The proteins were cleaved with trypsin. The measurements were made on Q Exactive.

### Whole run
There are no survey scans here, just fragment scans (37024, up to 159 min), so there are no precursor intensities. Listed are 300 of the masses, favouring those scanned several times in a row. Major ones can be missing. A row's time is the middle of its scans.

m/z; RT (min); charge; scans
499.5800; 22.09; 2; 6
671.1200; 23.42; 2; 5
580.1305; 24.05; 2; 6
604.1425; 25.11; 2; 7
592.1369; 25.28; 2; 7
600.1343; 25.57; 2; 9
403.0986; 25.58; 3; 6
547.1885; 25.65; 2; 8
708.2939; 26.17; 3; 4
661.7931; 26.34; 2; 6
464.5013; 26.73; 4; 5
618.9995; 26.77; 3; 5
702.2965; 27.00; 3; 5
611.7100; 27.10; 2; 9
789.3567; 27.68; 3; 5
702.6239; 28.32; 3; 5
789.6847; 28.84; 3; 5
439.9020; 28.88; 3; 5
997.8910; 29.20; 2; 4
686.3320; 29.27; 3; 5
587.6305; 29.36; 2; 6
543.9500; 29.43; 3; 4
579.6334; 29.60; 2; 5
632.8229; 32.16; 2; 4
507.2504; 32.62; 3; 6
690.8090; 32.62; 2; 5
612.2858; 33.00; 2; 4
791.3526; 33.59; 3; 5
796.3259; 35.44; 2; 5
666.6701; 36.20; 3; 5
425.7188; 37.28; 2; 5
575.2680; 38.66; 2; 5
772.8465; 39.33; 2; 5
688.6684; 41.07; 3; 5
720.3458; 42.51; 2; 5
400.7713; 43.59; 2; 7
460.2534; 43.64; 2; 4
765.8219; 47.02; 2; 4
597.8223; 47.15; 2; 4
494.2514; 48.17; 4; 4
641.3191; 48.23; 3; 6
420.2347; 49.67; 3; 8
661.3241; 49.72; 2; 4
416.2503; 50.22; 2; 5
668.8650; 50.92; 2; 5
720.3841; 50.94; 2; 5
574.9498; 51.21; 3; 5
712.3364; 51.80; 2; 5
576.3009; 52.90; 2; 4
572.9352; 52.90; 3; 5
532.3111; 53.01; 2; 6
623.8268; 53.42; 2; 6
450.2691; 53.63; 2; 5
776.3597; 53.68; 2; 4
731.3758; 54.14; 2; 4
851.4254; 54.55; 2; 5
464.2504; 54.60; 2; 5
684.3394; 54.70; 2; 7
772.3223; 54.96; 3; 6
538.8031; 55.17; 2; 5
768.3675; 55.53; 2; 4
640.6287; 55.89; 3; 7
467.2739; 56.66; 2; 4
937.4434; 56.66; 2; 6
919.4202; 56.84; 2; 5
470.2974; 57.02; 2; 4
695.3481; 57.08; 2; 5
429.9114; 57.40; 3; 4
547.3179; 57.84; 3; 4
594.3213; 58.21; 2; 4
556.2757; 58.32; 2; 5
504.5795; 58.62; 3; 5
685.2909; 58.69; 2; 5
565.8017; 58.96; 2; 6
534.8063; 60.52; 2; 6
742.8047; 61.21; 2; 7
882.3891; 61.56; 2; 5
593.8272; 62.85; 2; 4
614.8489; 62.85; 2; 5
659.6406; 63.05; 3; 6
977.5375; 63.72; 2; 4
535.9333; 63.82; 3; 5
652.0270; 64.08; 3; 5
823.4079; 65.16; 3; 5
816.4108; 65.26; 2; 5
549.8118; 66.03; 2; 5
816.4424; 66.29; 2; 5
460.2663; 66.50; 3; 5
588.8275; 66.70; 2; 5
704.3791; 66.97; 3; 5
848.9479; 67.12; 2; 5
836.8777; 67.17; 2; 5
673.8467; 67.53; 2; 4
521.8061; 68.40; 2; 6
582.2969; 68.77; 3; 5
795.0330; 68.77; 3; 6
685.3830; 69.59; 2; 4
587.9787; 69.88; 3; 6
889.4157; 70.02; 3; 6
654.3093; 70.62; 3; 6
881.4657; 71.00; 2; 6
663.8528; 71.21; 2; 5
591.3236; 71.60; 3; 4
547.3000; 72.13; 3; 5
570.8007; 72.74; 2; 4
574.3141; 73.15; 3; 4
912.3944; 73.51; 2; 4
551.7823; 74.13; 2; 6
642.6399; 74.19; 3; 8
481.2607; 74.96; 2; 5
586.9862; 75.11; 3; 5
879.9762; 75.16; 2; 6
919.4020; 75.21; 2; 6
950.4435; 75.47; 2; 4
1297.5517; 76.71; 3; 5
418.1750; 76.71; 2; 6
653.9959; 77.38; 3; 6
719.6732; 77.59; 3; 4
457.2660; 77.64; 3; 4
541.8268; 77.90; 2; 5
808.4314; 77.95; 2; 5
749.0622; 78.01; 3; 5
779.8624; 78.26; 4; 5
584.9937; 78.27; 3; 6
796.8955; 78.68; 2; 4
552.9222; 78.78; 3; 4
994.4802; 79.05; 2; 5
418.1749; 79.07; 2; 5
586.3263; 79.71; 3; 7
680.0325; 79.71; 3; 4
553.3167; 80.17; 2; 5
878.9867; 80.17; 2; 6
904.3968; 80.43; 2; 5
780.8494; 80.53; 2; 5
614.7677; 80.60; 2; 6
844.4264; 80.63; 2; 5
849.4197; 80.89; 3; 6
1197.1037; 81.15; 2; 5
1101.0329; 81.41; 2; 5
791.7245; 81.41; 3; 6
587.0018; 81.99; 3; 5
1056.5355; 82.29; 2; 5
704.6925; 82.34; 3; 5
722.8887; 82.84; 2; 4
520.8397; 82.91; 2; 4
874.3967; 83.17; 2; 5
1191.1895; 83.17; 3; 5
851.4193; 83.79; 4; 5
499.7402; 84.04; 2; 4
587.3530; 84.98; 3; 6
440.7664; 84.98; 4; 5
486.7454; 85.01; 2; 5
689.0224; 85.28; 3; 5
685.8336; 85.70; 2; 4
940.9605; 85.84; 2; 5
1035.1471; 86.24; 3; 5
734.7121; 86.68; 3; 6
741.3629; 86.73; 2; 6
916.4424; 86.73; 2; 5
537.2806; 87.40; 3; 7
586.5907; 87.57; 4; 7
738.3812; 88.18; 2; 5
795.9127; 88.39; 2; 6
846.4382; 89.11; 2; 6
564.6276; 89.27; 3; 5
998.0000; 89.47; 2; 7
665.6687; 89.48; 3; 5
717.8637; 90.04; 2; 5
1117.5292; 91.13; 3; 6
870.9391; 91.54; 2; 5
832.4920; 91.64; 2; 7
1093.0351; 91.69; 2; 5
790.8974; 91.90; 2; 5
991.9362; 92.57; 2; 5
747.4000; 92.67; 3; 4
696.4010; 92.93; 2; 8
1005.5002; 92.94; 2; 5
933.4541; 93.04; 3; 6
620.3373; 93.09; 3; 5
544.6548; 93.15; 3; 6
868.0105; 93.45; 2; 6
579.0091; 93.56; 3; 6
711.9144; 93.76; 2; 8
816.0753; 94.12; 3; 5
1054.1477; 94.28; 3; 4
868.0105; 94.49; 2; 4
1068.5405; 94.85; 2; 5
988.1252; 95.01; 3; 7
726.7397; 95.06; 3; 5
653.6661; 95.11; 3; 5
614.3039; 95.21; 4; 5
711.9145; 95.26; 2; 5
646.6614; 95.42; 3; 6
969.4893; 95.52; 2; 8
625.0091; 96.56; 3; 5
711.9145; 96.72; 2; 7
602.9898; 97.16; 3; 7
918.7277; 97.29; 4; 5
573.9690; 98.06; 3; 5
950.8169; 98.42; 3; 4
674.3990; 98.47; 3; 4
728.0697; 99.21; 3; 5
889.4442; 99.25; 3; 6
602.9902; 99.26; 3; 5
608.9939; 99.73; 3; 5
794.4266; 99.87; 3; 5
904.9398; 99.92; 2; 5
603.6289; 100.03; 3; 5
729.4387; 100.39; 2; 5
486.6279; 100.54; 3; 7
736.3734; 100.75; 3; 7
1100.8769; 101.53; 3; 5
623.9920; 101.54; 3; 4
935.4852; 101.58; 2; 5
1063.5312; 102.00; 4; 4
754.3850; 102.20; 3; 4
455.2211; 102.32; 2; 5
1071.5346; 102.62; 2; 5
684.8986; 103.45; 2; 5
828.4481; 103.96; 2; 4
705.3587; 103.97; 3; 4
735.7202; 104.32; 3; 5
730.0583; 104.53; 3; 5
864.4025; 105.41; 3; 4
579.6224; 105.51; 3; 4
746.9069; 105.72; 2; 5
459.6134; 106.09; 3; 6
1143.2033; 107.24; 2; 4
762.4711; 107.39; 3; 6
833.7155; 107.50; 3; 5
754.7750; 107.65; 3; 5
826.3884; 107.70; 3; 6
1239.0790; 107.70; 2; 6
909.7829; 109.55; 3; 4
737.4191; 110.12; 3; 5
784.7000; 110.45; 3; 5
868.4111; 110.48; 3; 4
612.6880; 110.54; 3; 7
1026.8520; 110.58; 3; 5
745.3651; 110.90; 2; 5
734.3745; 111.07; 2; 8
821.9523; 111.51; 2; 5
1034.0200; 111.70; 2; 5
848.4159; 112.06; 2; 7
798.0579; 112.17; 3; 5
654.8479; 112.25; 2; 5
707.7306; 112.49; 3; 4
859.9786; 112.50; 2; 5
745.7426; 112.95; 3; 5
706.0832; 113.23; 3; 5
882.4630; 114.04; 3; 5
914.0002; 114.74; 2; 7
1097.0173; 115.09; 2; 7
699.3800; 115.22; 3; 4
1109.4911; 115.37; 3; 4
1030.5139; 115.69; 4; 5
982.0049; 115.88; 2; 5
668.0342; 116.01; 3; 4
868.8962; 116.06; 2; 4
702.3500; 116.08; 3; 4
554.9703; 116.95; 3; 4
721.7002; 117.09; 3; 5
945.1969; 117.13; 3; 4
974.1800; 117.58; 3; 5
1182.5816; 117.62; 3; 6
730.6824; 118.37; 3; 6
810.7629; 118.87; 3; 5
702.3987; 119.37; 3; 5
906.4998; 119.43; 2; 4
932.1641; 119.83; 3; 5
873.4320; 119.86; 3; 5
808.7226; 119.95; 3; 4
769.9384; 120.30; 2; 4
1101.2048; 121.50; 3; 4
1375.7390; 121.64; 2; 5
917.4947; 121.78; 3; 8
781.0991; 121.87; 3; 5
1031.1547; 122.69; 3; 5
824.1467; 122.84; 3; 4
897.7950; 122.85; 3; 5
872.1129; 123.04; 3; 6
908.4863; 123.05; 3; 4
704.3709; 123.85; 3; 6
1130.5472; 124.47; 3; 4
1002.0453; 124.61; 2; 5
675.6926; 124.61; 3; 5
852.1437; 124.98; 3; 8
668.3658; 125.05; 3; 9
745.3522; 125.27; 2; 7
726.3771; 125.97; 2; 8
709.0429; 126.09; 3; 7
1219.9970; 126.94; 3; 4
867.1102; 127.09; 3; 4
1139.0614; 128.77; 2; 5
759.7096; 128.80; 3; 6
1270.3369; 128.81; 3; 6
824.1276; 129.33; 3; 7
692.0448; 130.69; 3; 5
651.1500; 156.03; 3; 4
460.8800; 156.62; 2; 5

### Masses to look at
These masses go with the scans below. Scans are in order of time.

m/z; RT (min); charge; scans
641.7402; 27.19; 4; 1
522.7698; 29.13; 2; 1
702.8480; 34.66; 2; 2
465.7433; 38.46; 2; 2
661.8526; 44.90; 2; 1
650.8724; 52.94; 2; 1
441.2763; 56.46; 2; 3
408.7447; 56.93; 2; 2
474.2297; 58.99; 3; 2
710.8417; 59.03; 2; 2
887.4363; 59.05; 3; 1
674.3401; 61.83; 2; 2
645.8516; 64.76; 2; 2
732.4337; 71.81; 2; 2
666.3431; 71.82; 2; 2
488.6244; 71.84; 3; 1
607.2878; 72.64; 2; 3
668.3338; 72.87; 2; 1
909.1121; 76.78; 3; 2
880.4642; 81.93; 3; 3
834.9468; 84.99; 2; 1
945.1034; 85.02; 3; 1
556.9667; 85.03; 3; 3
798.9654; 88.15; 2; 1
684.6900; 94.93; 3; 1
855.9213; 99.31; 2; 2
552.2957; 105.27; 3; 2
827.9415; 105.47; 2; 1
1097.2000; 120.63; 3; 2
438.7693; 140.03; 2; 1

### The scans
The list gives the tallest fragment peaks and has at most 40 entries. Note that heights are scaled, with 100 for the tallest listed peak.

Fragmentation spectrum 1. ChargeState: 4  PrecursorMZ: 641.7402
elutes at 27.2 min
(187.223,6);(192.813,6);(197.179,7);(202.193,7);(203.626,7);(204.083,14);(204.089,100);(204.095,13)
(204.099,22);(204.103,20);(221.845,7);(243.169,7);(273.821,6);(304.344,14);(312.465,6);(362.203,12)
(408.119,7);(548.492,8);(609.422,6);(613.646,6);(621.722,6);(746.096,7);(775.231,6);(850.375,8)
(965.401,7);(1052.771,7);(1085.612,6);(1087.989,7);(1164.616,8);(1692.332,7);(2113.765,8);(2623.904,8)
Proposed sequence: C[+57.0215]M[+15.9949]M[+15.9949]HHSFSSQC[+57.0215]SSDNDC[+57.0215]VGGTK (confidence 60%) / something unlisted (confidence 40%)
Assigned peaks:
| m/z | ion |
|---|---|
| 362.20 | y(4) |
| 850.38 | y(8) |
| 965.40 | y(9) |

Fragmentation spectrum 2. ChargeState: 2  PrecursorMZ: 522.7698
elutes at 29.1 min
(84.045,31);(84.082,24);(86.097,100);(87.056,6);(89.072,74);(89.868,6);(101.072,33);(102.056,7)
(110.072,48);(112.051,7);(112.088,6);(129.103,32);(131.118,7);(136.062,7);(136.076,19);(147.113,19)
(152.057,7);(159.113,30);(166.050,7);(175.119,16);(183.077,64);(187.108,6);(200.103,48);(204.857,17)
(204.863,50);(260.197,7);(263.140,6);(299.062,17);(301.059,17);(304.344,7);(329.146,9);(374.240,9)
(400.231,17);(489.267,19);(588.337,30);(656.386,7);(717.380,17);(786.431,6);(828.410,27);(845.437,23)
Proposed sequence: AQQEVDNLK (confidence 99%)
Assigned peaks:
| m/z | ion |
|---|---|
| 84.05 | immonium E-H2O |
| 84.08 | immonium K-NH3 |
| 86.10 | immonium L/I |
| 87.06 | immonium N |
| 101.07 | immonium Q |
| 102.06 | immonium E |
| 129.10 | y(1)-H2O |
| 147.11 | y(1) |
| 183.08 | b(2)-NH3 |
| 200.10 | b(2) |
| 260.20 | y(2) |
| 329.15 | internal VDN |
| 374.24 | y(3) |
| 489.27 | y(4) |
| 588.34 | y(5) |
| 717.38 | y(6) |
| 828.41 | y(7)-NH3 |
| 845.44 | y(7) |

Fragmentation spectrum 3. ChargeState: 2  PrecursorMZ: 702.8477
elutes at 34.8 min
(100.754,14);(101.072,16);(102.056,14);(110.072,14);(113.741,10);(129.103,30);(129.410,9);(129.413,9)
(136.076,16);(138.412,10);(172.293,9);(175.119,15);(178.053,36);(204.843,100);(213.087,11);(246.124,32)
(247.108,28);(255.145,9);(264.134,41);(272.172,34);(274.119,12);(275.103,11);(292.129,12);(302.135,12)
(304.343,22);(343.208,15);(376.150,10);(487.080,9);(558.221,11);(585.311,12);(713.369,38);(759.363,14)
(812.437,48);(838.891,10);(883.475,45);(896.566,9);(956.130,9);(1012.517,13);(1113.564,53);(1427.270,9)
Proposed sequence: QYTEAVQNQAPR (confidence 99%)
Assigned peaks:
| m/z | ion |
|---|---|
| 101.07 | a(1) |
| 102.06 | immonium E |
| 136.08 | immonium Y |
| 175.12 | y(1) |
| 255.15 | y(2)-NH3 |
| 264.13 | a(2) |
| 272.17 | y(2) |
| 274.12 | b(2)-H2O |
| 275.10 | b(2)-NH3 |
| 292.13 | b(2) |
| 302.14 | internal TEA |
| 343.21 | y(3) |
| 376.15 | b(3)-NH3 |
| 585.31 | y(5) |
| 713.37 | y(6) |
| 812.44 | y(7) |
| 883.48 | y(8) |
| 1012.52 | y(9) |
| 1113.56 | y(10) |

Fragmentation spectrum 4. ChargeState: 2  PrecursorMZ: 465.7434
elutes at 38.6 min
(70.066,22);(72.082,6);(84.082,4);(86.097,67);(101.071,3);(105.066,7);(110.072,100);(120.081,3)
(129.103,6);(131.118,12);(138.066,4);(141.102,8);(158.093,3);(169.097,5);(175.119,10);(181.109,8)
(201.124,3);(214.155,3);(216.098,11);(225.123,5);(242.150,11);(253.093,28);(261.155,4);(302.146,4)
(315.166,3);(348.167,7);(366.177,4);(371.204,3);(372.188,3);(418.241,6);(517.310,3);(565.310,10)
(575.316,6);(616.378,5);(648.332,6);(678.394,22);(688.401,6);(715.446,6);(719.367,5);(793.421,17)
Proposed sequence: HDLFVGSR (confidence 99%)
Assigned peaks:
| m/z | ion |
|---|---|
| 72.08 | immonium V |
| 86.10 | immonium L/I |
| 110.07 | immonium H |
| 120.08 | immonium F |
| 158.09 | y(1)-NH3 |
| 175.12 | y(1) |
| 253.09 | b(2) |
| 302.15 | y(3)-NH3 |
| 348.17 | b(3)-H2O |
| 366.18 | b(3) |
| 418.24 | y(4) |
| 565.31 | y(5) |
| 678.39 | y(6) |
| 793.42 | y(7) |

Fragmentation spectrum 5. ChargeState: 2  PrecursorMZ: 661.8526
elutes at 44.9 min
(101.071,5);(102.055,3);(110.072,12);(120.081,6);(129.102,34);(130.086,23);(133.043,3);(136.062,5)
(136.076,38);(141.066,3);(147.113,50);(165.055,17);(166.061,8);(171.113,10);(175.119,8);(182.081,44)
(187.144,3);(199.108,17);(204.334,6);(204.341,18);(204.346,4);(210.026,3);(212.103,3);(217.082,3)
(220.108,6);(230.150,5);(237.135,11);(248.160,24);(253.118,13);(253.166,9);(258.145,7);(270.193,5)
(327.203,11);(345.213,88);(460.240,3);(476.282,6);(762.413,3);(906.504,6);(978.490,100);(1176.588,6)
Proposed sequence: IRYESLTDPTK (confidence 99%)
Assigned peaks:
| m/z | ion |
|---|---|
| 102.06 | immonium E |
| 129.10 | y(1)-H2O |
| 130.09 | y(1)-NH3 |
| 136.08 | immonium Y |
| 147.11 | y(1) |
| 171.11 | internal PT-CO |
| 199.11 | internal PT |
| 217.08 | internal ES |
| 230.15 | y(2)-H2O |
| 248.16 | y(2) |
| 253.17 | b(2)-NH3 |
| 270.19 | b(2) |
| 327.20 | y(3)-H2O |
| 345.21 | y(3) |
| 460.24 | y(4) |
| 762.41 | b(6) |
| 978.49 | b(8) |
| 1176.59 | b(10) |

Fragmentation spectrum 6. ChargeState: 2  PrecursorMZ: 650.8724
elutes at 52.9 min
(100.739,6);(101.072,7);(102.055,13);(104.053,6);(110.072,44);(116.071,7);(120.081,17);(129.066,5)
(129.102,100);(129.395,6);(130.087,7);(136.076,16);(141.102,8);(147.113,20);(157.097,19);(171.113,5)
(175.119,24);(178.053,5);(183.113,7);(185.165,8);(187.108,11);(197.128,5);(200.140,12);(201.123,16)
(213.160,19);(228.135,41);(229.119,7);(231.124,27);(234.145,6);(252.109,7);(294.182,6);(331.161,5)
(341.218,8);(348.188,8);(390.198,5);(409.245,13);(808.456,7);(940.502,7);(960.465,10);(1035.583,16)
Proposed sequence: KHNLISFINSK (confidence 99%)
Assigned peaks:
| m/z | ion |
|---|---|
| 110.07 | immonium H |
| 120.08 | immonium F |
| 129.10 | y(1)-H2O |
| 130.09 | y(1)-NH3 |
| 147.11 | y(1) |
| 234.15 | y(2) |
| 331.16 | y(3)-NH3 |
| 341.22 | internal NLI |
| 348.19 | y(3) |
| 808.46 | y(7) |
| 1035.58 | y(9) |

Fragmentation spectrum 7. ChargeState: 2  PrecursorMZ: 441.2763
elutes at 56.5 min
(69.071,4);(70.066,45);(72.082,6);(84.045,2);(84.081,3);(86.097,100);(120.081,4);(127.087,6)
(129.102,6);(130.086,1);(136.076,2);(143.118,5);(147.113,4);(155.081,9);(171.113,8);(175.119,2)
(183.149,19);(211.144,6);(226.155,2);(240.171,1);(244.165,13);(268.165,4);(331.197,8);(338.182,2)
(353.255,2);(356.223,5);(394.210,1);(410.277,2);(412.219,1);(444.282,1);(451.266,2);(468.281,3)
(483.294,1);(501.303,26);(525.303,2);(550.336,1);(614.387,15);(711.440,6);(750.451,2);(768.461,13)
Proposed sequence: IGPLPISGK (confidence 90%)
Assigned peaks:
| m/z | ion |
|---|---|
| 70.07 | immonium P |
| 84.08 | immonium K-NH3 |
| 86.10 | immonium L/I |
| 127.09 | internal GP-CO |
| 129.10 | y(1)-H2O |
| 130.09 | y(1)-NH3 |
| 143.12 | a(2) |
| 147.11 | y(1) |
| 155.08 | internal GP |
| 171.11 | b(2) |
| 183.15 | internal PL-CO |
| 211.14 | internal PL |
| 240.17 | a(3) |
| 268.17 | b(3) |
| 356.22 | y(7)²⁺ |
| 483.29 | y(5)-H2O |
| 501.30 | y(5) |
| 614.39 | y(6) |
| 711.44 | y(7) |
| 750.45 | y(8)-H2O |
| 768.46 | y(8) |

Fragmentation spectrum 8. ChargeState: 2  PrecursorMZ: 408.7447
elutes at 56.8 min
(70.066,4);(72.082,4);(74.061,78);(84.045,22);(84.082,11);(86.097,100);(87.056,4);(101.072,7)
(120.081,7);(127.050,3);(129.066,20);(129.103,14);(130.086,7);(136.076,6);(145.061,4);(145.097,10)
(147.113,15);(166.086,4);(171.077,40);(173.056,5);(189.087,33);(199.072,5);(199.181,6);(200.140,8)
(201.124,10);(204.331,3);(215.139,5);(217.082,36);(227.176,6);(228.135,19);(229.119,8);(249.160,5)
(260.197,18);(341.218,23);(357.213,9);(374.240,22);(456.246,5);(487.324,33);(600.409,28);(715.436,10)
Proposed sequence: TDILNLK (confidence 98%)
Assigned peaks:
| m/z | ion |
|---|---|
| 74.06 | a(1) |
| 84.08 | immonium K-NH3 |
| 86.10 | immonium L/I |
| 87.06 | immonium N |
| 129.10 | y(1)-H2O |
| 130.09 | y(1)-NH3 |
| 147.11 | y(1) |
| 189.09 | a(2) |
| 199.07 | b(2)-H2O |
| 199.18 | internal IL-CO |
| 200.14 | internal LN-CO |
| 201.12 | internal DI-CO |
| 217.08 | b(2) |
| 227.18 | internal IL |
| 228.14 | internal LN |
| 229.12 | internal DI |
| 260.20 | y(2) |
| 341.22 | internal ILN |
| 357.21 | y(3)-NH3 |
| 374.24 | y(3) |
| 456.25 | internal DILN |
| 487.32 | y(4) |
| 600.41 | y(5) |
| 715.44 | y(6) |

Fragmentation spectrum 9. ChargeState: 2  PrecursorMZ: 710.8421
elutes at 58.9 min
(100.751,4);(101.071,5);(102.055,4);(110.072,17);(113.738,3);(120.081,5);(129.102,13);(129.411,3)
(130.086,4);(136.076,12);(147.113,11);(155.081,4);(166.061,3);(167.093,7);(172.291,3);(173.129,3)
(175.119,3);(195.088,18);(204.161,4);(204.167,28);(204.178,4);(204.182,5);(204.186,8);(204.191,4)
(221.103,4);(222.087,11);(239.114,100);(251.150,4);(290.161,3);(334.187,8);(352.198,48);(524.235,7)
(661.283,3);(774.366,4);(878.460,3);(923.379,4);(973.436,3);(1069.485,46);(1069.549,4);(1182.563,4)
Proposed sequence: THLPGYVEDFDK (confidence 90%)
Assigned peaks:
| m/z | ion |
|---|---|
| 102.06 | immonium E |
| 110.07 | immonium H |
| 120.08 | immonium F |
| 129.10 | y(1)-H2O |
| 130.09 | y(1)-NH3 |
| 136.08 | immonium Y |
| 147.11 | y(1) |
| 155.08 | internal PG |
| 221.10 | b(2)-H2O |
| 239.11 | b(2) |
| 251.15 | internal HL |
| 334.19 | b(3)-H2O |
| 352.20 | b(3) |
| 524.24 | y(4) |
| 661.28 | internal PGYVED |
| 1069.49 | y(9) |
| 1182.56 | y(10) |

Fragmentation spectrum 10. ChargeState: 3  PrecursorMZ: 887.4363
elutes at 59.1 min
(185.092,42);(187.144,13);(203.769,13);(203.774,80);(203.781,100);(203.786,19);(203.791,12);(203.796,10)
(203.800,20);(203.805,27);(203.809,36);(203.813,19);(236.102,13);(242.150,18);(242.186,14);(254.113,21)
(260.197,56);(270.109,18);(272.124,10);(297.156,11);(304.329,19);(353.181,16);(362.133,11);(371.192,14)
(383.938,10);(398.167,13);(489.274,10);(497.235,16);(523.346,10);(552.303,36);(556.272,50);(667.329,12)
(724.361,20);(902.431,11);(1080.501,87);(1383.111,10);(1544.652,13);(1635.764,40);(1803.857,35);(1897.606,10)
Proposed sequence: GSPSSVTLQPAPGDTGKPC[+57.0215]GVDYELK (confidence 60%) / something unlisted (confidence 40%)
Assigned peaks:
| m/z | ion |
|---|---|
| 242.19 | y(2)-H2O |
| 254.11 | internal SPS-H2O |
| 260.20 | y(2) |
| 270.11 | internal PGD |
| 272.12 | internal SPS |
| 297.16 | internal QPA |
| 371.19 | internal PSSV |
| 398.17 | b(5)-H2O |
| 497.24 | b(6)-H2O |
| 552.30 | y(4) |
| 556.27 | internal PGDTGK |
| 667.33 | y(5) |
| 902.43 | y(17)²⁺ |
| 1080.50 | y(9) |
| 1635.76 | y(15) |
| 1803.86 | y(17) |

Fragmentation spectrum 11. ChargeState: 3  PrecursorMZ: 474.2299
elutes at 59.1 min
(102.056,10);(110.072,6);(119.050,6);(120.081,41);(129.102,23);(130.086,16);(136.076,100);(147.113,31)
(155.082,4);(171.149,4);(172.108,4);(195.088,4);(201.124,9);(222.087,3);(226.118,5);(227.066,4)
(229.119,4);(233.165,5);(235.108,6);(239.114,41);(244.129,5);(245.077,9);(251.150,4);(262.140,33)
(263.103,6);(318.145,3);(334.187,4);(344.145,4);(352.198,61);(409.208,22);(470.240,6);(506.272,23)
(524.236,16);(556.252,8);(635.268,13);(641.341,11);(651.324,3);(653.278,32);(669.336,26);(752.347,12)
The same neutral mass as scan 9, at another charge and at about the same time. Shared peaks include scan 9's b(2), b(3), y(1) and y(4).
Proposed sequence: THLPGYVEDFDK (confidence 99%)
Assigned peaks:
| m/z | ion |
|---|---|
| 102.06 | immonium E |
| 110.07 | immonium H |
| 120.08 | immonium F |
| 129.10 | y(1)-H2O |
| 130.09 | y(1)-NH3 |
| 136.08 | immonium Y |
| 147.11 | y(1) |
| 155.08 | internal PG |
| 201.12 | internal VE-CO |
| 227.07 | internal ED-H2O |
| 229.12 | internal VE |
| 235.11 | internal DF-CO |
| 239.11 | b(2) |
| 244.13 | y(2)-H2O |
| 245.08 | internal ED |
| 251.15 | internal HL |
| 262.14 | y(2) |
| 263.10 | internal DF |
| 318.15 | internal PGY |
| 334.19 | b(3)-H2O |
| 344.15 | internal VED |
| 352.20 | b(3) |
| 409.21 | y(3) |
| 506.27 | b(5) |
| 524.24 | y(4) |
| 635.27 | y(5)-H2O |
| 641.34 | a(6) |
| 651.32 | b(6)-H2O |
| 653.28 | y(5) |
| 669.34 | b(6) |
| 752.35 | y(6) |

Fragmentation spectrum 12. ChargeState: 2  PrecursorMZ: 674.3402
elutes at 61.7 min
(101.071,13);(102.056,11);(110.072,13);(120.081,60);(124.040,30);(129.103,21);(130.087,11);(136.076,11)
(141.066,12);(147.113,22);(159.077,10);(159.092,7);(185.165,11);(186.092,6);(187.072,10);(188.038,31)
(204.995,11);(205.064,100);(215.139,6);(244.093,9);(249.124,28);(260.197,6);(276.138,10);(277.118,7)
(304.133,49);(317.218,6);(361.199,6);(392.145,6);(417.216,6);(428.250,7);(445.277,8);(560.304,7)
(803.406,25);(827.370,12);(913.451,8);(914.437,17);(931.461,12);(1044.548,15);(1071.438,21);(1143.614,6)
Proposed sequence: GM[+15.9949]VIQGWDQGLK (confidence 99%)
Assigned peaks:
| m/z | ion |
|---|---|
| 101.07 | immonium Q |
| 129.10 | y(1)-H2O |
| 130.09 | y(1)-NH3 |
| 141.07 | b(2)-CH4SO |
| 147.11 | y(1) |
| 159.09 | immonium W |
| 205.06 | b(2) |
| 244.09 | internal DQ |
| 260.20 | y(2) |
| 276.14 | a(3) |
| 304.13 | b(3) |
| 317.22 | y(3) |
| 417.22 | b(4) |
| 428.25 | y(4)-NH3 |
| 445.28 | y(4) |
| 560.30 | y(5) |
| 803.41 | y(7) |
| 913.45 | y(8)-H2O |
| 914.44 | y(8)-NH3 |
| 931.46 | y(8) |
| 1044.55 | y(9) |
| 1143.61 | y(10) |

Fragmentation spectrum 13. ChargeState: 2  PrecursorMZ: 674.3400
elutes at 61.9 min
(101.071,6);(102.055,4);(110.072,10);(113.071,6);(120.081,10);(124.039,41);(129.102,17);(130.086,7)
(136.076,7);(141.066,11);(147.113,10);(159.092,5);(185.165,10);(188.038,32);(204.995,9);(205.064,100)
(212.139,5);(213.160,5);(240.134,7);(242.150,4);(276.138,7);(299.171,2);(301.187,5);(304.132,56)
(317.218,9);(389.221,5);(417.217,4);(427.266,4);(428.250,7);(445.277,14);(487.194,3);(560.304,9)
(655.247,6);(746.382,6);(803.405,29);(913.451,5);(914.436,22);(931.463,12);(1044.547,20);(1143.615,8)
Same precursor as scan 12 and at about the same time. Recurring here: scan 12's y(1), y(3), y(4), y(5), y(7), y(8), y(9) and y(10).
Proposed sequence: GM[+15.9949]VIQGWDQGLK (confidence 99%)
Assigned peaks:
| m/z | ion |
|---|---|
| 101.07 | immonium Q |
| 129.10 | y(1)-H2O |
| 130.09 | y(1)-NH3 |
| 141.07 | b(2)-CH4SO |
| 147.11 | y(1) |
| 159.09 | immonium W |
| 185.17 | internal VI-CO |
| 205.06 | b(2) |
| 213.16 | internal VI |
| 240.13 | b(3)-CH4SO |
| 242.15 | internal IQ |
| 276.14 | a(3) |
| 299.17 | internal IQG |
| 304.13 | b(3) |
| 317.22 | y(3) |
| 389.22 | a(4) |
| 417.22 | b(4) |
| 427.27 | y(4)-H2O |
| 428.25 | y(4)-NH3 |
| 445.28 | y(4) |
| 487.19 | internal QGWD |
| 560.30 | y(5) |
| 746.38 | y(6) |
| 803.41 | y(7) |
| 913.45 | y(8)-H2O |
| 914.44 | y(8)-NH3 |
| 931.46 | y(8) |
| 1044.55 | y(9) |
| 1143.62 | y(10) |

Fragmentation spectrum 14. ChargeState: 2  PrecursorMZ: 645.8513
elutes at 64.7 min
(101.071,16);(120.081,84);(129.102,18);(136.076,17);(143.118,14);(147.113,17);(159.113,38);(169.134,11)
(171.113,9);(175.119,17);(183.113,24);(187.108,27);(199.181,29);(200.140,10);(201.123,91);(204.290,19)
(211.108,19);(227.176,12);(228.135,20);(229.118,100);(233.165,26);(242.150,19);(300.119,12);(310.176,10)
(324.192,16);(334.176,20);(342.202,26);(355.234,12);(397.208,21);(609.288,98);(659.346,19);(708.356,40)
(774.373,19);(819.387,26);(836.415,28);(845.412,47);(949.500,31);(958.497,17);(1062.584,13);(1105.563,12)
Proposed sequence: EVIIQVPDSYK (confidence 99%)
Assigned peaks:
| m/z | ion |
|---|---|
| 101.07 | immonium Q |
| 129.10 | y(1)-H2O |
| 136.08 | immonium Y |
| 147.11 | y(1) |
| 199.18 | internal II-CO |
| 200.14 | internal QV-CO |
| 201.12 | a(2) |
| 211.11 | b(2)-H2O |
| 227.18 | internal II |
| 228.14 | internal QV |
| 229.12 | b(2) |
| 242.15 | internal IQ |
| 300.12 | internal PDS |
| 310.18 | y(2) |
| 324.19 | b(3)-H2O |
| 342.20 | b(3) |
| 355.23 | internal IIQ |
| 397.21 | y(3) |
| 609.29 | y(5) |
| 708.36 | y(6) |
| 819.39 | y(7)-NH3 |
| 836.42 | y(7) |
| 949.50 | y(8) |
| 1062.58 | y(9) |

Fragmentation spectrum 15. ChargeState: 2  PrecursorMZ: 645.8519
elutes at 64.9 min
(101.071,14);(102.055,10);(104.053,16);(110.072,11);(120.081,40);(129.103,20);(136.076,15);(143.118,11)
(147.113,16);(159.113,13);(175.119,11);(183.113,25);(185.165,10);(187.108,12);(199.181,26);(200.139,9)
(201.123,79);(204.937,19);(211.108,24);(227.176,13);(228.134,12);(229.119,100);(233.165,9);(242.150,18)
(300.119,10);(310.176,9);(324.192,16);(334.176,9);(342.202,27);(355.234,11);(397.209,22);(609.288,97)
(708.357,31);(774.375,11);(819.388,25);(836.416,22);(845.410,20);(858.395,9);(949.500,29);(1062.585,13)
Same precursor as scan 14 and at about the same time. The peaks in common include that scan's y(1), y(2), y(3), y(5), y(6), y(7), y(8) and y(9).
Proposed sequence: EVIIQVPDSYK (confidence 99%)
Assigned peaks:
| m/z | ion |
|---|---|
| 101.07 | immonium Q |
| 102.06 | a(1) |
| 129.10 | y(1)-H2O |
| 136.08 | immonium Y |
| 147.11 | y(1) |
| 199.18 | internal II-CO |
| 200.14 | internal QV-CO |
| 201.12 | a(2) |
| 211.11 | b(2)-H2O |
| 227.18 | internal II |
| 228.13 | internal QV |
| 229.12 | b(2) |
| 242.15 | internal IQ |
| 300.12 | internal PDS |
| 310.18 | y(2) |
| 324.19 | b(3)-H2O |
| 342.20 | b(3) |
| 355.23 | internal IIQ |
| 397.21 | y(3) |
| 609.29 | y(5) |
| 708.36 | y(6) |
| 819.39 | y(7)-NH3 |
| 836.42 | y(7) |
| 949.50 | y(8) |
| 1062.59 | y(9) |

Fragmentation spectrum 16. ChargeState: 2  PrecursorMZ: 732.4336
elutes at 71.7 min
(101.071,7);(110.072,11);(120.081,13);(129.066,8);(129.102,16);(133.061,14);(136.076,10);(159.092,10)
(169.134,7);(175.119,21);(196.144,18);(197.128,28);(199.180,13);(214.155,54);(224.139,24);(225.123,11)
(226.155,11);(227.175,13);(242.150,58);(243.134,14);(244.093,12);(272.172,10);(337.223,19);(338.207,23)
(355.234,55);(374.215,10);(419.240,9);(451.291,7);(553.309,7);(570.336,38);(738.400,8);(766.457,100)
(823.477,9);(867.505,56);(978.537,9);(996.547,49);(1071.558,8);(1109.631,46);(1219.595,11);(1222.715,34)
Proposed sequence: QLLLETPVPVAQR (confidence 99%)
Assigned peaks:
| m/z | ion |
|---|---|
| 101.07 | a(1) |
| 169.13 | internal PV-CO |
| 175.12 | y(1) |
| 197.13 | internal PV |
| 199.18 | internal LL-CO |
| 214.16 | a(2) |
| 224.14 | b(2)-H2O |
| 225.12 | b(2)-NH3 |
| 227.18 | internal LL |
| 242.15 | b(2) |
| 243.13 | internal LE |
| 337.22 | b(3)-H2O |
| 338.21 | b(3)-NH3 |
| 355.23 | b(3) |
| 374.22 | y(3) |
| 451.29 | b(4)-NH3 |
| 553.31 | y(5)-NH3 |
| 570.34 | y(5) |
| 766.46 | y(7) |
| 867.51 | y(8) |
| 978.54 | y(9)-H2O |
| 996.55 | y(9) |
| 1109.63 | y(10) |
| 1222.72 | y(11) |

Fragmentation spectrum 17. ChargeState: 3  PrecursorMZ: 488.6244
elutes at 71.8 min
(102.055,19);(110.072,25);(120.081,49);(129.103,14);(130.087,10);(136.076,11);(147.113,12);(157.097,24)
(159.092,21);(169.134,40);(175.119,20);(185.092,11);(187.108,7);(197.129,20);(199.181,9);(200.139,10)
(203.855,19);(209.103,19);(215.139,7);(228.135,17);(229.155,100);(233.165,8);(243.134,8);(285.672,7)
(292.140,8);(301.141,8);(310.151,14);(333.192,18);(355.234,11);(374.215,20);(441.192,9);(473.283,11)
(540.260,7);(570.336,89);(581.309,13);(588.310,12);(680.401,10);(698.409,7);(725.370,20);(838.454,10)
Same neutral mass as scan 16, at another charge and at about the same time. The peaks in common include that scan's b(3), y(1), y(3) and y(5).
Proposed sequence: QLLLETPVPVAQR (confidence 99%)
Assigned peaks:
| m/z | ion |
|---|---|
| 102.06 | immonium E |
| 175.12 | y(1) |
| 285.67 | y(5)²⁺ |
| 355.23 | b(3) |
| 374.22 | y(3) |
| 473.28 | y(4) |
| 570.34 | y(5) |
| 680.40 | b(6)-H2O |
| 698.41 | b(6) |

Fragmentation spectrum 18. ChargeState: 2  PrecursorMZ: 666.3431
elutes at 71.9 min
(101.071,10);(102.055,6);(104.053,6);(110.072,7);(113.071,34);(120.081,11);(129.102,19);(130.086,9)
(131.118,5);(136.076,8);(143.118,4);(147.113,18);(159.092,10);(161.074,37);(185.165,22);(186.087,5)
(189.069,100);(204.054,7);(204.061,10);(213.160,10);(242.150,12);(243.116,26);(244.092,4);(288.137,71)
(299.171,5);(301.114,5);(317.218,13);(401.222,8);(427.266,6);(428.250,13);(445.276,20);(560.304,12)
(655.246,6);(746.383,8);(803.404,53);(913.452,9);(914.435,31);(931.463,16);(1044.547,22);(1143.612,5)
Relative to scan 13, the neutral mass is about 15.99 Da lighter. Shared peaks include that scan's y(3), y(4), y(5), y(6), y(7), y(8), y(9) and y(10). Shifted by that mass: scan 13's b(2) to 189.07, b(3) to 288.14, b(4) to 401.22.
Proposed sequence: GMVIQGWDQGLK (confidence 99%)
Assigned peaks:
| m/z | ion |
|---|---|
| 101.07 | immonium Q |
| 104.05 | immonium M |
| 129.10 | y(1)-H2O |
| 130.09 | y(1)-NH3 |
| 147.11 | y(1) |
| 159.09 | immonium W |
| 161.07 | a(2) |
| 185.17 | internal VI-CO |
| 186.09 | internal QG |
| 189.07 | b(2) |
| 213.16 | internal VI |
| 242.15 | internal IQ |
| 244.09 | internal DQ |
| 288.14 | b(3) |
| 299.17 | internal IQG |
| 301.11 | internal DQG |
| 317.22 | y(3) |
| 401.22 | b(4) |
| 427.27 | y(4)-H2O |
| 428.25 | y(4)-NH3 |
| 445.28 | y(4) |
| 560.30 | y(5) |
| 746.38 | y(6) |
| 803.40 | y(7) |
| 913.45 | y(8)-H2O |
| 914.44 | y(8)-NH3 |
| 931.46 | y(8) |
| 1044.55 | y(9) |
| 1143.61 | y(10) |

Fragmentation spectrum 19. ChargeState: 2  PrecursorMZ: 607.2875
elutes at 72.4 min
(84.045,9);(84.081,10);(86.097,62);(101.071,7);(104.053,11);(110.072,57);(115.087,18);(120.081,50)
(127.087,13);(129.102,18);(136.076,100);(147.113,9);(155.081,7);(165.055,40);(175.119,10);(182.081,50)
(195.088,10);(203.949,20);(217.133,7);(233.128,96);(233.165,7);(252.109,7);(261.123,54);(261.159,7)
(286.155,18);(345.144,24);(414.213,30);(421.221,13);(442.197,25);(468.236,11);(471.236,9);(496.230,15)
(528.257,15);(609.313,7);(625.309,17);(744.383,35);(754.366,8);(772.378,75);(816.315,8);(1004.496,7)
Proposed sequence: YLHGGPFPYY (confidence 99%)
Assigned peaks:
| m/z | ion |
|---|---|
| 86.10 | immonium L/I |
| 110.07 | immonium H |
| 120.08 | immonium F |
| 127.09 | internal GP-CO |
| 136.08 | immonium Y |
| 155.08 | internal GP |
| 182.08 | y(1) |
| 195.09 | internal HG |
| 233.13 | internal PY-CO |
| 252.11 | internal HGG |
| 261.12 | internal PY |
| 345.14 | y(2) |
| 414.21 | b(3) |
| 442.20 | y(3) |
| 471.24 | b(4) |
| 528.26 | b(5) |
| 625.31 | b(6) |
| 744.38 | a(7) |
| 754.37 | b(7)-H2O |
| 772.38 | b(7) |

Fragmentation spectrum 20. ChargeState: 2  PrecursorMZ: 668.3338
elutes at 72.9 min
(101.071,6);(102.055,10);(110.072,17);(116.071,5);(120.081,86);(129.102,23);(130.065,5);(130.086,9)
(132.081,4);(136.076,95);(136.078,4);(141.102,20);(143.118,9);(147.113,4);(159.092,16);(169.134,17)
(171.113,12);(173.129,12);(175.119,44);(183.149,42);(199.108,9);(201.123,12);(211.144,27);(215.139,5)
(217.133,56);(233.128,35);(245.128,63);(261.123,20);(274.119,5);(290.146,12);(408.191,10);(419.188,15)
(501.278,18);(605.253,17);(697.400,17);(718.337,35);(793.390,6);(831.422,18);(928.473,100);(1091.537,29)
Proposed sequence: FPYPIIADEDR (confidence 99%)
Assigned peaks:
| m/z | ion |
|---|---|
| 102.06 | immonium E |
| 120.08 | immonium F |
| 136.08 | immonium Y |
| 175.12 | y(1) |
| 183.15 | internal PI-CO |
| 211.14 | internal PI |
| 217.13 | a(2) |
| 233.13 | internal PY-CO |
| 245.13 | b(2) |
| 261.12 | internal PY |
| 290.15 | y(2) |
| 408.19 | b(3) |
| 419.19 | y(3) |
| 605.25 | y(5) |
| 718.34 | y(6) |
| 831.42 | y(7) |
| 928.47 | y(8) |
| 1091.54 | y(9) |

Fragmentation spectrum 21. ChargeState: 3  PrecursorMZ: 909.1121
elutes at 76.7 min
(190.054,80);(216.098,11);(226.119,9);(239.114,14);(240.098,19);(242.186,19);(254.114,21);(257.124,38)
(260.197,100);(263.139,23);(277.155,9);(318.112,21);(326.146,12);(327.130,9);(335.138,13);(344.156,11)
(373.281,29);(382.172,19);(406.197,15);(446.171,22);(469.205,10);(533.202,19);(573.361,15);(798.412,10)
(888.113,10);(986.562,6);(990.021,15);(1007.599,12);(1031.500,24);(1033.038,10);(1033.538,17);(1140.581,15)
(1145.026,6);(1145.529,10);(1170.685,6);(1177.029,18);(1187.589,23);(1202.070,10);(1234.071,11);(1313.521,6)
Proposed sequence: [+42.0106]-M[+15.9949]QQSQSHGQNEIEALRQEAEILK (confidence 99%)
Assigned peaks:
| m/z | ion |
|---|---|
| 190.05 | b(1) |
| 216.10 | internal QS |
| 242.19 | y(2)-H2O |
| 254.11 | b(2)-CH4SO |
| 257.12 | internal QQ |
| 260.20 | y(2) |
| 318.11 | b(2) |
| 326.15 | internal QQS-H2O |
| 344.16 | internal QQS |
| 373.28 | y(3) |
| 382.17 | b(3)-CH4SO |
| 446.17 | b(3) |
| 469.21 | b(4)-CH4SO |
| 533.20 | b(4) |
| 573.36 | y(5) |
| 986.56 | y(8) |
| 1033.04 | y(18)²⁺ |
| 1033.54 | y(18)²⁺ M+1 |
| 1140.58 | y(20)²⁺ |
| 1170.69 | y(10) |
| 1177.03 | b(20)²⁺ |
| 1313.52 | b(11) |

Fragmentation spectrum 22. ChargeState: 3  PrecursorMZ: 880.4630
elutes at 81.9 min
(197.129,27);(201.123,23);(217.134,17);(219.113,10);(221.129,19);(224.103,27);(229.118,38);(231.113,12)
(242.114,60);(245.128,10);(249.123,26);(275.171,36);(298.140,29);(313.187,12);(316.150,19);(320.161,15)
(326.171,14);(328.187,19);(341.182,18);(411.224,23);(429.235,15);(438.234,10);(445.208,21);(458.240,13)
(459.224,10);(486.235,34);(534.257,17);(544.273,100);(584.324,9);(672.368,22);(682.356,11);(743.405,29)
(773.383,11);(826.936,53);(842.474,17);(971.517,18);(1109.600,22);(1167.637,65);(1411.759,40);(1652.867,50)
Proposed sequence: IDVTFAGSPVPGSPFPVEVAKPGDAGK (confidence 90%)
Assigned peaks:
| m/z | ion |
|---|---|
| 197.13 | internal PV |
| 201.12 | a(2) |
| 217.13 | internal PF-CO |
| 219.11 | internal FA |
| 221.13 | internal TF-CO |
| 224.10 | internal GSP-H2O |
| 229.12 | b(2) |
| 231.11 | internal TF-H2O |
| 242.11 | internal GSP |
| 245.13 | internal PF |
| 249.12 | internal TF |
| 275.17 | y(3) |
| 298.14 | internal DVT-H2O |
| 316.15 | internal DVT |
| 320.16 | internal TFA |
| 326.17 | internal PVE |
| 328.19 | b(3) |
| 341.18 | internal GSPV |
| 411.22 | b(4)-H2O |
| 429.24 | b(4) |
| 438.23 | internal PVPGS |
| 486.24 | internal PGSPF |
| 544.27 | y(6) |
| 584.32 | y(12)²⁺ |
| 672.37 | y(7) |
| 743.41 | y(8) |
| 773.38 | b(8)-H2O |
| 826.94 | y(17)²⁺ |
| 842.47 | y(9) |
| 971.52 | y(10) |
| 1167.64 | y(12) |
| 1411.76 | y(14) |
| 1652.87 | y(17) |

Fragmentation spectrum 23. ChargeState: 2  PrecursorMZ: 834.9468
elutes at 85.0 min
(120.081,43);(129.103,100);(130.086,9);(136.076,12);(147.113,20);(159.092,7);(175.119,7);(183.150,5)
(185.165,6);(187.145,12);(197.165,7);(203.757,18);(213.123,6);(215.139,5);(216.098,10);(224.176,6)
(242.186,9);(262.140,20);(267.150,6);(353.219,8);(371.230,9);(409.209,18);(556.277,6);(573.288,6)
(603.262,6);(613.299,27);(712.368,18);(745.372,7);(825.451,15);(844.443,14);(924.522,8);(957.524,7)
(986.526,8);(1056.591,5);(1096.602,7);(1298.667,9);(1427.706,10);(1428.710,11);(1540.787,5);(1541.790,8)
Proposed sequence: KLESDTAVIVGFFDK (confidence 99%)
Assigned peaks:
| m/z | ion |
|---|---|
| 120.08 | immonium F |
| 129.10 | y(1)-H2O |
| 130.09 | y(1)-NH3 |
| 147.11 | y(1) |
| 224.18 | b(2)-H2O |
| 242.19 | b(2) |
| 262.14 | y(2) |
| 353.22 | b(3)-H2O |
| 371.23 | b(3) |
| 409.21 | y(3) |
| 556.28 | y(4) |
| 573.29 | b(5) |
| 613.30 | y(5) |
| 712.37 | y(6) |
| 745.37 | b(7) |
| 825.45 | y(7) |
| 844.44 | b(8) |
| 924.52 | y(8) |
| 957.52 | b(9) |
| 1056.59 | b(10) |
| 1096.60 | y(10) |
| 1298.67 | y(12) |
| 1427.71 | y(13) |
| 1428.71 | y(13) M+1 |
| 1540.79 | y(14) |
| 1541.79 | y(14) M+1 |

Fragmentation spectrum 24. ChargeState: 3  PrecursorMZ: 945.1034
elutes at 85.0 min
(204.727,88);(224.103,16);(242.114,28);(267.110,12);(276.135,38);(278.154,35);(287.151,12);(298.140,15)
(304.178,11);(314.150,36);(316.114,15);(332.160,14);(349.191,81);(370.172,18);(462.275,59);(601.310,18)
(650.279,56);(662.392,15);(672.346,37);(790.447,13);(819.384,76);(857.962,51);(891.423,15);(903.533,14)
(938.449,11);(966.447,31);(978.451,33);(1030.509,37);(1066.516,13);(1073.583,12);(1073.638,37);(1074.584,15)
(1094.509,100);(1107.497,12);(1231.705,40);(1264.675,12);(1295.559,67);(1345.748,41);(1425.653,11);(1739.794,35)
Proposed sequence: FRAPEAM[+15.9949]FQPSFLGMESAGIHETTY (confidence 99%)
Assigned peaks:
| m/z | ion |
|---|---|
| 267.11 | internal HE |
| 276.14 | internal FQ |
| 287.15 | b(2)-NH3 |
| 298.14 | internal APE |
| 304.18 | b(2) |
| 314.15 | internal PSF-H2O |
| 332.16 | internal PSF |
| 601.31 | b(5) |
| 650.28 | y(5) |
| 672.35 | b(6) |
| 819.38 | b(7) |
| 891.42 | y(8) |
| 966.45 | b(8) |
| 978.45 | y(9) |
| 1030.51 | b(9)-CH4SO |
| 1066.52 | a(9) |
| 1094.51 | b(9) |
| 1107.50 | y(10) |
| 1295.56 | y(12) |
| 1425.65 | b(12) |
| 1739.79 | y(16) |

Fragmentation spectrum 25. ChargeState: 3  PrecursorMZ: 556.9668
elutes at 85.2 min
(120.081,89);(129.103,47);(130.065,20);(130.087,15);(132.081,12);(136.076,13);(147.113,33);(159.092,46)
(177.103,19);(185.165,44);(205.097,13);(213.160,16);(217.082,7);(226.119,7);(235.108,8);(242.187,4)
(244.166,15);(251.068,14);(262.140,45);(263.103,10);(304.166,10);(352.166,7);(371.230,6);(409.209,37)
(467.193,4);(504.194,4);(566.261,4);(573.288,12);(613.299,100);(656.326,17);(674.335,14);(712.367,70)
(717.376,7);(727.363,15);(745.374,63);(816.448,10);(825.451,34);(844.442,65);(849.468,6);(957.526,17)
The same neutral mass as scan 23, in a different charge state and at about the same time. The peaks in common include scan 23's b(8), b(9), y(1), y(2), y(3), y(5), y(6) and y(7).
Proposed sequence: KLESDTAVIVGFFDK (confidence 99%)
Assigned peaks:
| m/z | ion |
|---|---|
| 120.08 | immonium F |
| 129.10 | y(1)-H2O |
| 130.09 | y(1)-NH3 |
| 147.11 | y(1) |
| 177.10 | internal GF-CO |
| 185.17 | internal VI-CO |
| 205.10 | internal GF |
| 213.16 | internal VI |
| 217.08 | internal ES |
| 235.11 | internal FD-CO |
| 242.19 | b(2) |
| 262.14 | y(2) |
| 263.10 | internal FD |
| 304.17 | internal VGF |
| 352.17 | internal GFF |
| 371.23 | b(3) |
| 409.21 | y(3) |
| 467.19 | internal GFFD |
| 573.29 | b(5) |
| 613.30 | y(5) |
| 656.33 | b(6)-H2O |
| 674.34 | b(6) |
| 712.37 | y(6) |
| 717.38 | a(7) |
| 727.36 | b(7)-H2O |
| 745.37 | b(7) |
| 816.45 | a(8) |
| 825.45 | y(7) |
| 844.44 | b(8) |
| 957.53 | b(9) |

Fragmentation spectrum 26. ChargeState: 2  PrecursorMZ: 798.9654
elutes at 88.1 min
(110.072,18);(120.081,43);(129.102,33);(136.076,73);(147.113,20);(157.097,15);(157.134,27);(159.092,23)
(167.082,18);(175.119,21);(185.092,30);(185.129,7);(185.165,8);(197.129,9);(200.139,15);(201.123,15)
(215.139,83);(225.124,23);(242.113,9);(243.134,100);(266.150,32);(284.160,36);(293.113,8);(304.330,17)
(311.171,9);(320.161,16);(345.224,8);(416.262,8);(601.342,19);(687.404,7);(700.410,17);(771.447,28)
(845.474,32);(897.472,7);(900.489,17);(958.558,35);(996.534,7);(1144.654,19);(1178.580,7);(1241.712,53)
Proposed sequence: ELIPSVLSADNLVVK (confidence 99%)
Assigned peaks:
| m/z | ion |
|---|---|
| 129.10 | y(1)-H2O |
| 147.11 | y(1) |
| 215.14 | a(2) |
| 225.12 | b(2)-H2O |
| 243.13 | b(2) |
| 266.15 | internal PSV-H2O |
| 284.16 | internal PSV |
| 687.40 | y(6) |
| 845.47 | y(8) |
| 958.56 | y(9) |
| 1144.65 | y(11) |
| 1241.71 | y(12) |

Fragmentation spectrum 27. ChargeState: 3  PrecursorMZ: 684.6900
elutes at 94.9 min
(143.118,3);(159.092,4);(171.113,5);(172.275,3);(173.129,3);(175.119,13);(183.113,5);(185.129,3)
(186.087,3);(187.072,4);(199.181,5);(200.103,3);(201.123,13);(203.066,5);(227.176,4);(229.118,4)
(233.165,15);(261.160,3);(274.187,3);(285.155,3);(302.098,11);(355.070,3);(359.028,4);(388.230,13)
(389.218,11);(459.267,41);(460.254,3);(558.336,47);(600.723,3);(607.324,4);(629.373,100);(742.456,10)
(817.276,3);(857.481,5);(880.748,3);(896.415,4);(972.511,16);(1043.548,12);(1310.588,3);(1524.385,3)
Proposed sequence: FLQAFSDSLADDIAVANVR (confidence 90%)
Assigned peaks:
| m/z | ion |
|---|---|
| 143.12 | internal AV-CO |
| 171.11 | internal AV |
| 173.13 | internal SL-CO |
| 175.12 | y(1) |
| 183.11 | internal SL-H2O |
| 185.13 | internal LA |
| 186.09 | internal AN |
| 187.07 | internal AD |
| 200.10 | internal QA |
| 201.12 | internal SL |
| 203.07 | internal SD |
| 229.12 | internal DI |
| 233.17 | a(2) |
| 261.16 | b(2) |
| 274.19 | y(2) |
| 285.16 | internal VAN |
| 302.10 | internal ADD |
| 388.23 | y(3) |
| 389.22 | b(3) |
| 459.27 | y(4) |
| 460.25 | b(4) |
| 558.34 | y(5) |
| 607.32 | b(5) |
| 629.37 | y(6) |
| 742.46 | y(7) |
| 857.48 | y(8) |
| 896.42 | b(8) |
| 972.51 | y(9) |
| 1043.55 | y(10) |
| 1310.59 | b(12) |

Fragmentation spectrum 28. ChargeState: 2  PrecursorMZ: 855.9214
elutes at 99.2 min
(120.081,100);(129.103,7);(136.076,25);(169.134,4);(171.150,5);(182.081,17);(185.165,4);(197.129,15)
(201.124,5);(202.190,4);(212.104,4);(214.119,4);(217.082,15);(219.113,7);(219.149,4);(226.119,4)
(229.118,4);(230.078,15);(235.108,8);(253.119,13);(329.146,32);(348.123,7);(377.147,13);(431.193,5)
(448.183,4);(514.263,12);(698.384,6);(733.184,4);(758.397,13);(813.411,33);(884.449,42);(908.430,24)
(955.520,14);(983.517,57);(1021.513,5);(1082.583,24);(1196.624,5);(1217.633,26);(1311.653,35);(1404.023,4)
Proposed sequence: RLEDLADAVVNDFAY (confidence 99%)
Assigned peaks:
| m/z | ion |
|---|---|
| 120.08 | immonium F |
| 136.08 | immonium Y |
| 182.08 | y(1) |
| 201.12 | internal DL-CO |
| 214.12 | internal VN |
| 219.11 | internal FA |
| 229.12 | internal DL |
| 230.08 | internal ND |
| 235.11 | y(2)-H2O |
| 253.12 | y(2) |
| 329.15 | internal VND |
| 377.15 | internal NDF |
| 448.18 | internal NDFA |
| 514.26 | b(4) |
| 698.38 | b(6) |
| 813.41 | b(7) |
| 884.45 | b(8) |
| 955.52 | a(9) |
| 983.52 | b(9) |
| 1082.58 | b(10) |
| 1196.62 | b(11) |
| 1311.65 | b(12) |

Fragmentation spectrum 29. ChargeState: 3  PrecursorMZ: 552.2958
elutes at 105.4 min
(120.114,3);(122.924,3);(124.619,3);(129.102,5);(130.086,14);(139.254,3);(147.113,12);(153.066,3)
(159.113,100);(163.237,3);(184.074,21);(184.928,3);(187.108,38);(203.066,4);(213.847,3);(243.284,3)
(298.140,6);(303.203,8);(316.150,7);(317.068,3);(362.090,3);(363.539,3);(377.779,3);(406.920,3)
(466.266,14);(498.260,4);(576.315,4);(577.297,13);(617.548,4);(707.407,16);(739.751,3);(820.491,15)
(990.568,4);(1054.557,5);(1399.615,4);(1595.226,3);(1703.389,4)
Proposed sequence: SVISDVSM[+15.9949]LLQYGVK (confidence 99%)
Assigned peaks:
| m/z | ion |
|---|---|
| 129.10 | y(1)-H2O |
| 130.09 | y(1)-NH3 |
| 147.11 | y(1) |
| 159.11 | a(2) |
| 187.11 | b(2) |
| 203.07 | internal SD |
| 298.14 | internal ISD-H2O |
| 303.20 | y(3) |
| 316.15 | internal ISD |
| 466.27 | y(4) |
| 577.30 | y(5)-NH3 |
| 707.41 | y(6) |
| 820.49 | y(7) |
| 990.57 | y(9)-CH4SO |
| 1054.56 | y(9) |

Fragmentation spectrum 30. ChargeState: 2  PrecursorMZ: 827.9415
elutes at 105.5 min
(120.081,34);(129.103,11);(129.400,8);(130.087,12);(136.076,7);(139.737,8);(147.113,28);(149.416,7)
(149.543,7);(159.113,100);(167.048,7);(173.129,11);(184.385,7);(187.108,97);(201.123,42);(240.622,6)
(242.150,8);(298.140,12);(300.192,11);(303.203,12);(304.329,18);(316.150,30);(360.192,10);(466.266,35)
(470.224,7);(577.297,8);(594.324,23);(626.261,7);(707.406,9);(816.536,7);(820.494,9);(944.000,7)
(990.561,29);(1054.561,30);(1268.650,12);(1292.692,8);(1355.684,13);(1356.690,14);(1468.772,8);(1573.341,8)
The same neutral mass as scan 29, in a different charge state and at about the same time. Recurring here: that scan's b(2), y(1), y(3), y(4), y(6), y(7) and y(9).
Proposed sequence: SVISDVSM[+15.9949]LLQYGVK (confidence 99%)
Assigned peaks:
| m/z | ion |
|---|---|
| 129.10 | y(1)-H2O |
| 130.09 | y(1)-NH3 |
| 136.08 | immonium Y |
| 147.11 | y(1) |
| 159.11 | a(2) |
| 173.13 | internal IS-CO |
| 187.11 | b(2) |
| 201.12 | internal IS |
| 242.15 | internal LQ |
| 298.14 | internal ISD-H2O |
| 300.19 | b(3) |
| 303.20 | y(3) |
| 316.15 | internal ISD |
| 466.27 | y(4) |
| 577.30 | y(5)-NH3 |
| 594.32 | y(5) |
| 707.41 | y(6) |
| 820.49 | y(7) |
| 990.56 | y(9)-CH4SO |
| 1054.56 | y(9) |
| 1268.65 | y(11) |
| 1355.68 | y(12) |
| 1356.69 | y(12) M+1 |
| 1468.77 | y(13) |

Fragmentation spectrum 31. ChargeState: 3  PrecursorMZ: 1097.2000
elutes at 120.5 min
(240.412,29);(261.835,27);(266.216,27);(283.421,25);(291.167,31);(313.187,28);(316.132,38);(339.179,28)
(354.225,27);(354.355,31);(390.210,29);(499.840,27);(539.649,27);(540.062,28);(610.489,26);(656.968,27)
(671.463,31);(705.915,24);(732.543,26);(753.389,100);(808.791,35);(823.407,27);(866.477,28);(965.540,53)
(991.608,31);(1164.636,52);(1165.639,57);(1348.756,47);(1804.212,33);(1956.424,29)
Proposed sequence: none found

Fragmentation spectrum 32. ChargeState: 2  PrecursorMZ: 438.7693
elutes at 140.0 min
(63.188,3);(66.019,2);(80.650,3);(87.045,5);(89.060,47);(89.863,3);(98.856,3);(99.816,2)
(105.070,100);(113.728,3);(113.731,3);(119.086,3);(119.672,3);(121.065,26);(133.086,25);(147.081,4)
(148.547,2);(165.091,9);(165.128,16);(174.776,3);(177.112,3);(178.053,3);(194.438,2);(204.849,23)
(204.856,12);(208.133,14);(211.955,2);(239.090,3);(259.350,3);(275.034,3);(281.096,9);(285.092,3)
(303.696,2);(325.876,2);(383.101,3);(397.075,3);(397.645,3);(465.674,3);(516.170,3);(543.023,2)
Proposed sequence: no confident match

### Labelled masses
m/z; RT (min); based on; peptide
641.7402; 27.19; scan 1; C[+57.0215]M[+15.9949]M[+15.9949]HHSFSSQC[+57.0215]SSDNDC[+57.0215]VGGTK (uncertain)
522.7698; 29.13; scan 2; AQQEVDNLK
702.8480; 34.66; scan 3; QYTEAVQNQAPR
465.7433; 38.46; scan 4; HDLFVGSR
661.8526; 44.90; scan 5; IRYESLTDPTK
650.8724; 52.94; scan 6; KHNLISFINSK
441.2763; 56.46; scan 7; IGPLPISGK
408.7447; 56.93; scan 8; TDILNLK
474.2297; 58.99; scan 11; THLPGYVEDFDK
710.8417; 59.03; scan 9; THLPGYVEDFDK
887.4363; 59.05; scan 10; GSPSSVTLQPAPGDTGKPC[+57.0215]GVDYELK (uncertain)
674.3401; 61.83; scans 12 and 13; GM[+15.9949]VIQGWDQGLK
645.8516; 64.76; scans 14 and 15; EVIIQVPDSYK
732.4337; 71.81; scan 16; QLLLETPVPVAQR
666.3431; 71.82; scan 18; GMVIQGWDQGLK
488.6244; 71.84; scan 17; QLLLETPVPVAQR
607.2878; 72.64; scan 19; YLHGGPFPYY
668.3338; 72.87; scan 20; FPYPIIADEDR
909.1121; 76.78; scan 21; [+42.0106]-M[+15.9949]QQSQSHGQNEIEALRQEAEILK
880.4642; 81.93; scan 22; IDVTFAGSPVPGSPFPVEVAKPGDAGK
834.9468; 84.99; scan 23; KLESDTAVIVGFFDK
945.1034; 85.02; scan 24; FRAPEAM[+15.9949]FQPSFLGMESAGIHETTY
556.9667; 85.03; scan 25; KLESDTAVIVGFFDK
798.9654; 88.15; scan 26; ELIPSVLSADNLVVK
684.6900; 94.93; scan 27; FLQAFSDSLADDIAVANVR
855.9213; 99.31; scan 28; RLEDLADAVVNDFAY
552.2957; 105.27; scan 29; SVISDVSM[+15.9949]LLQYGVK
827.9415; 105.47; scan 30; SVISDVSM[+15.9949]LLQYGVK
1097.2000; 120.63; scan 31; no label
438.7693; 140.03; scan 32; no label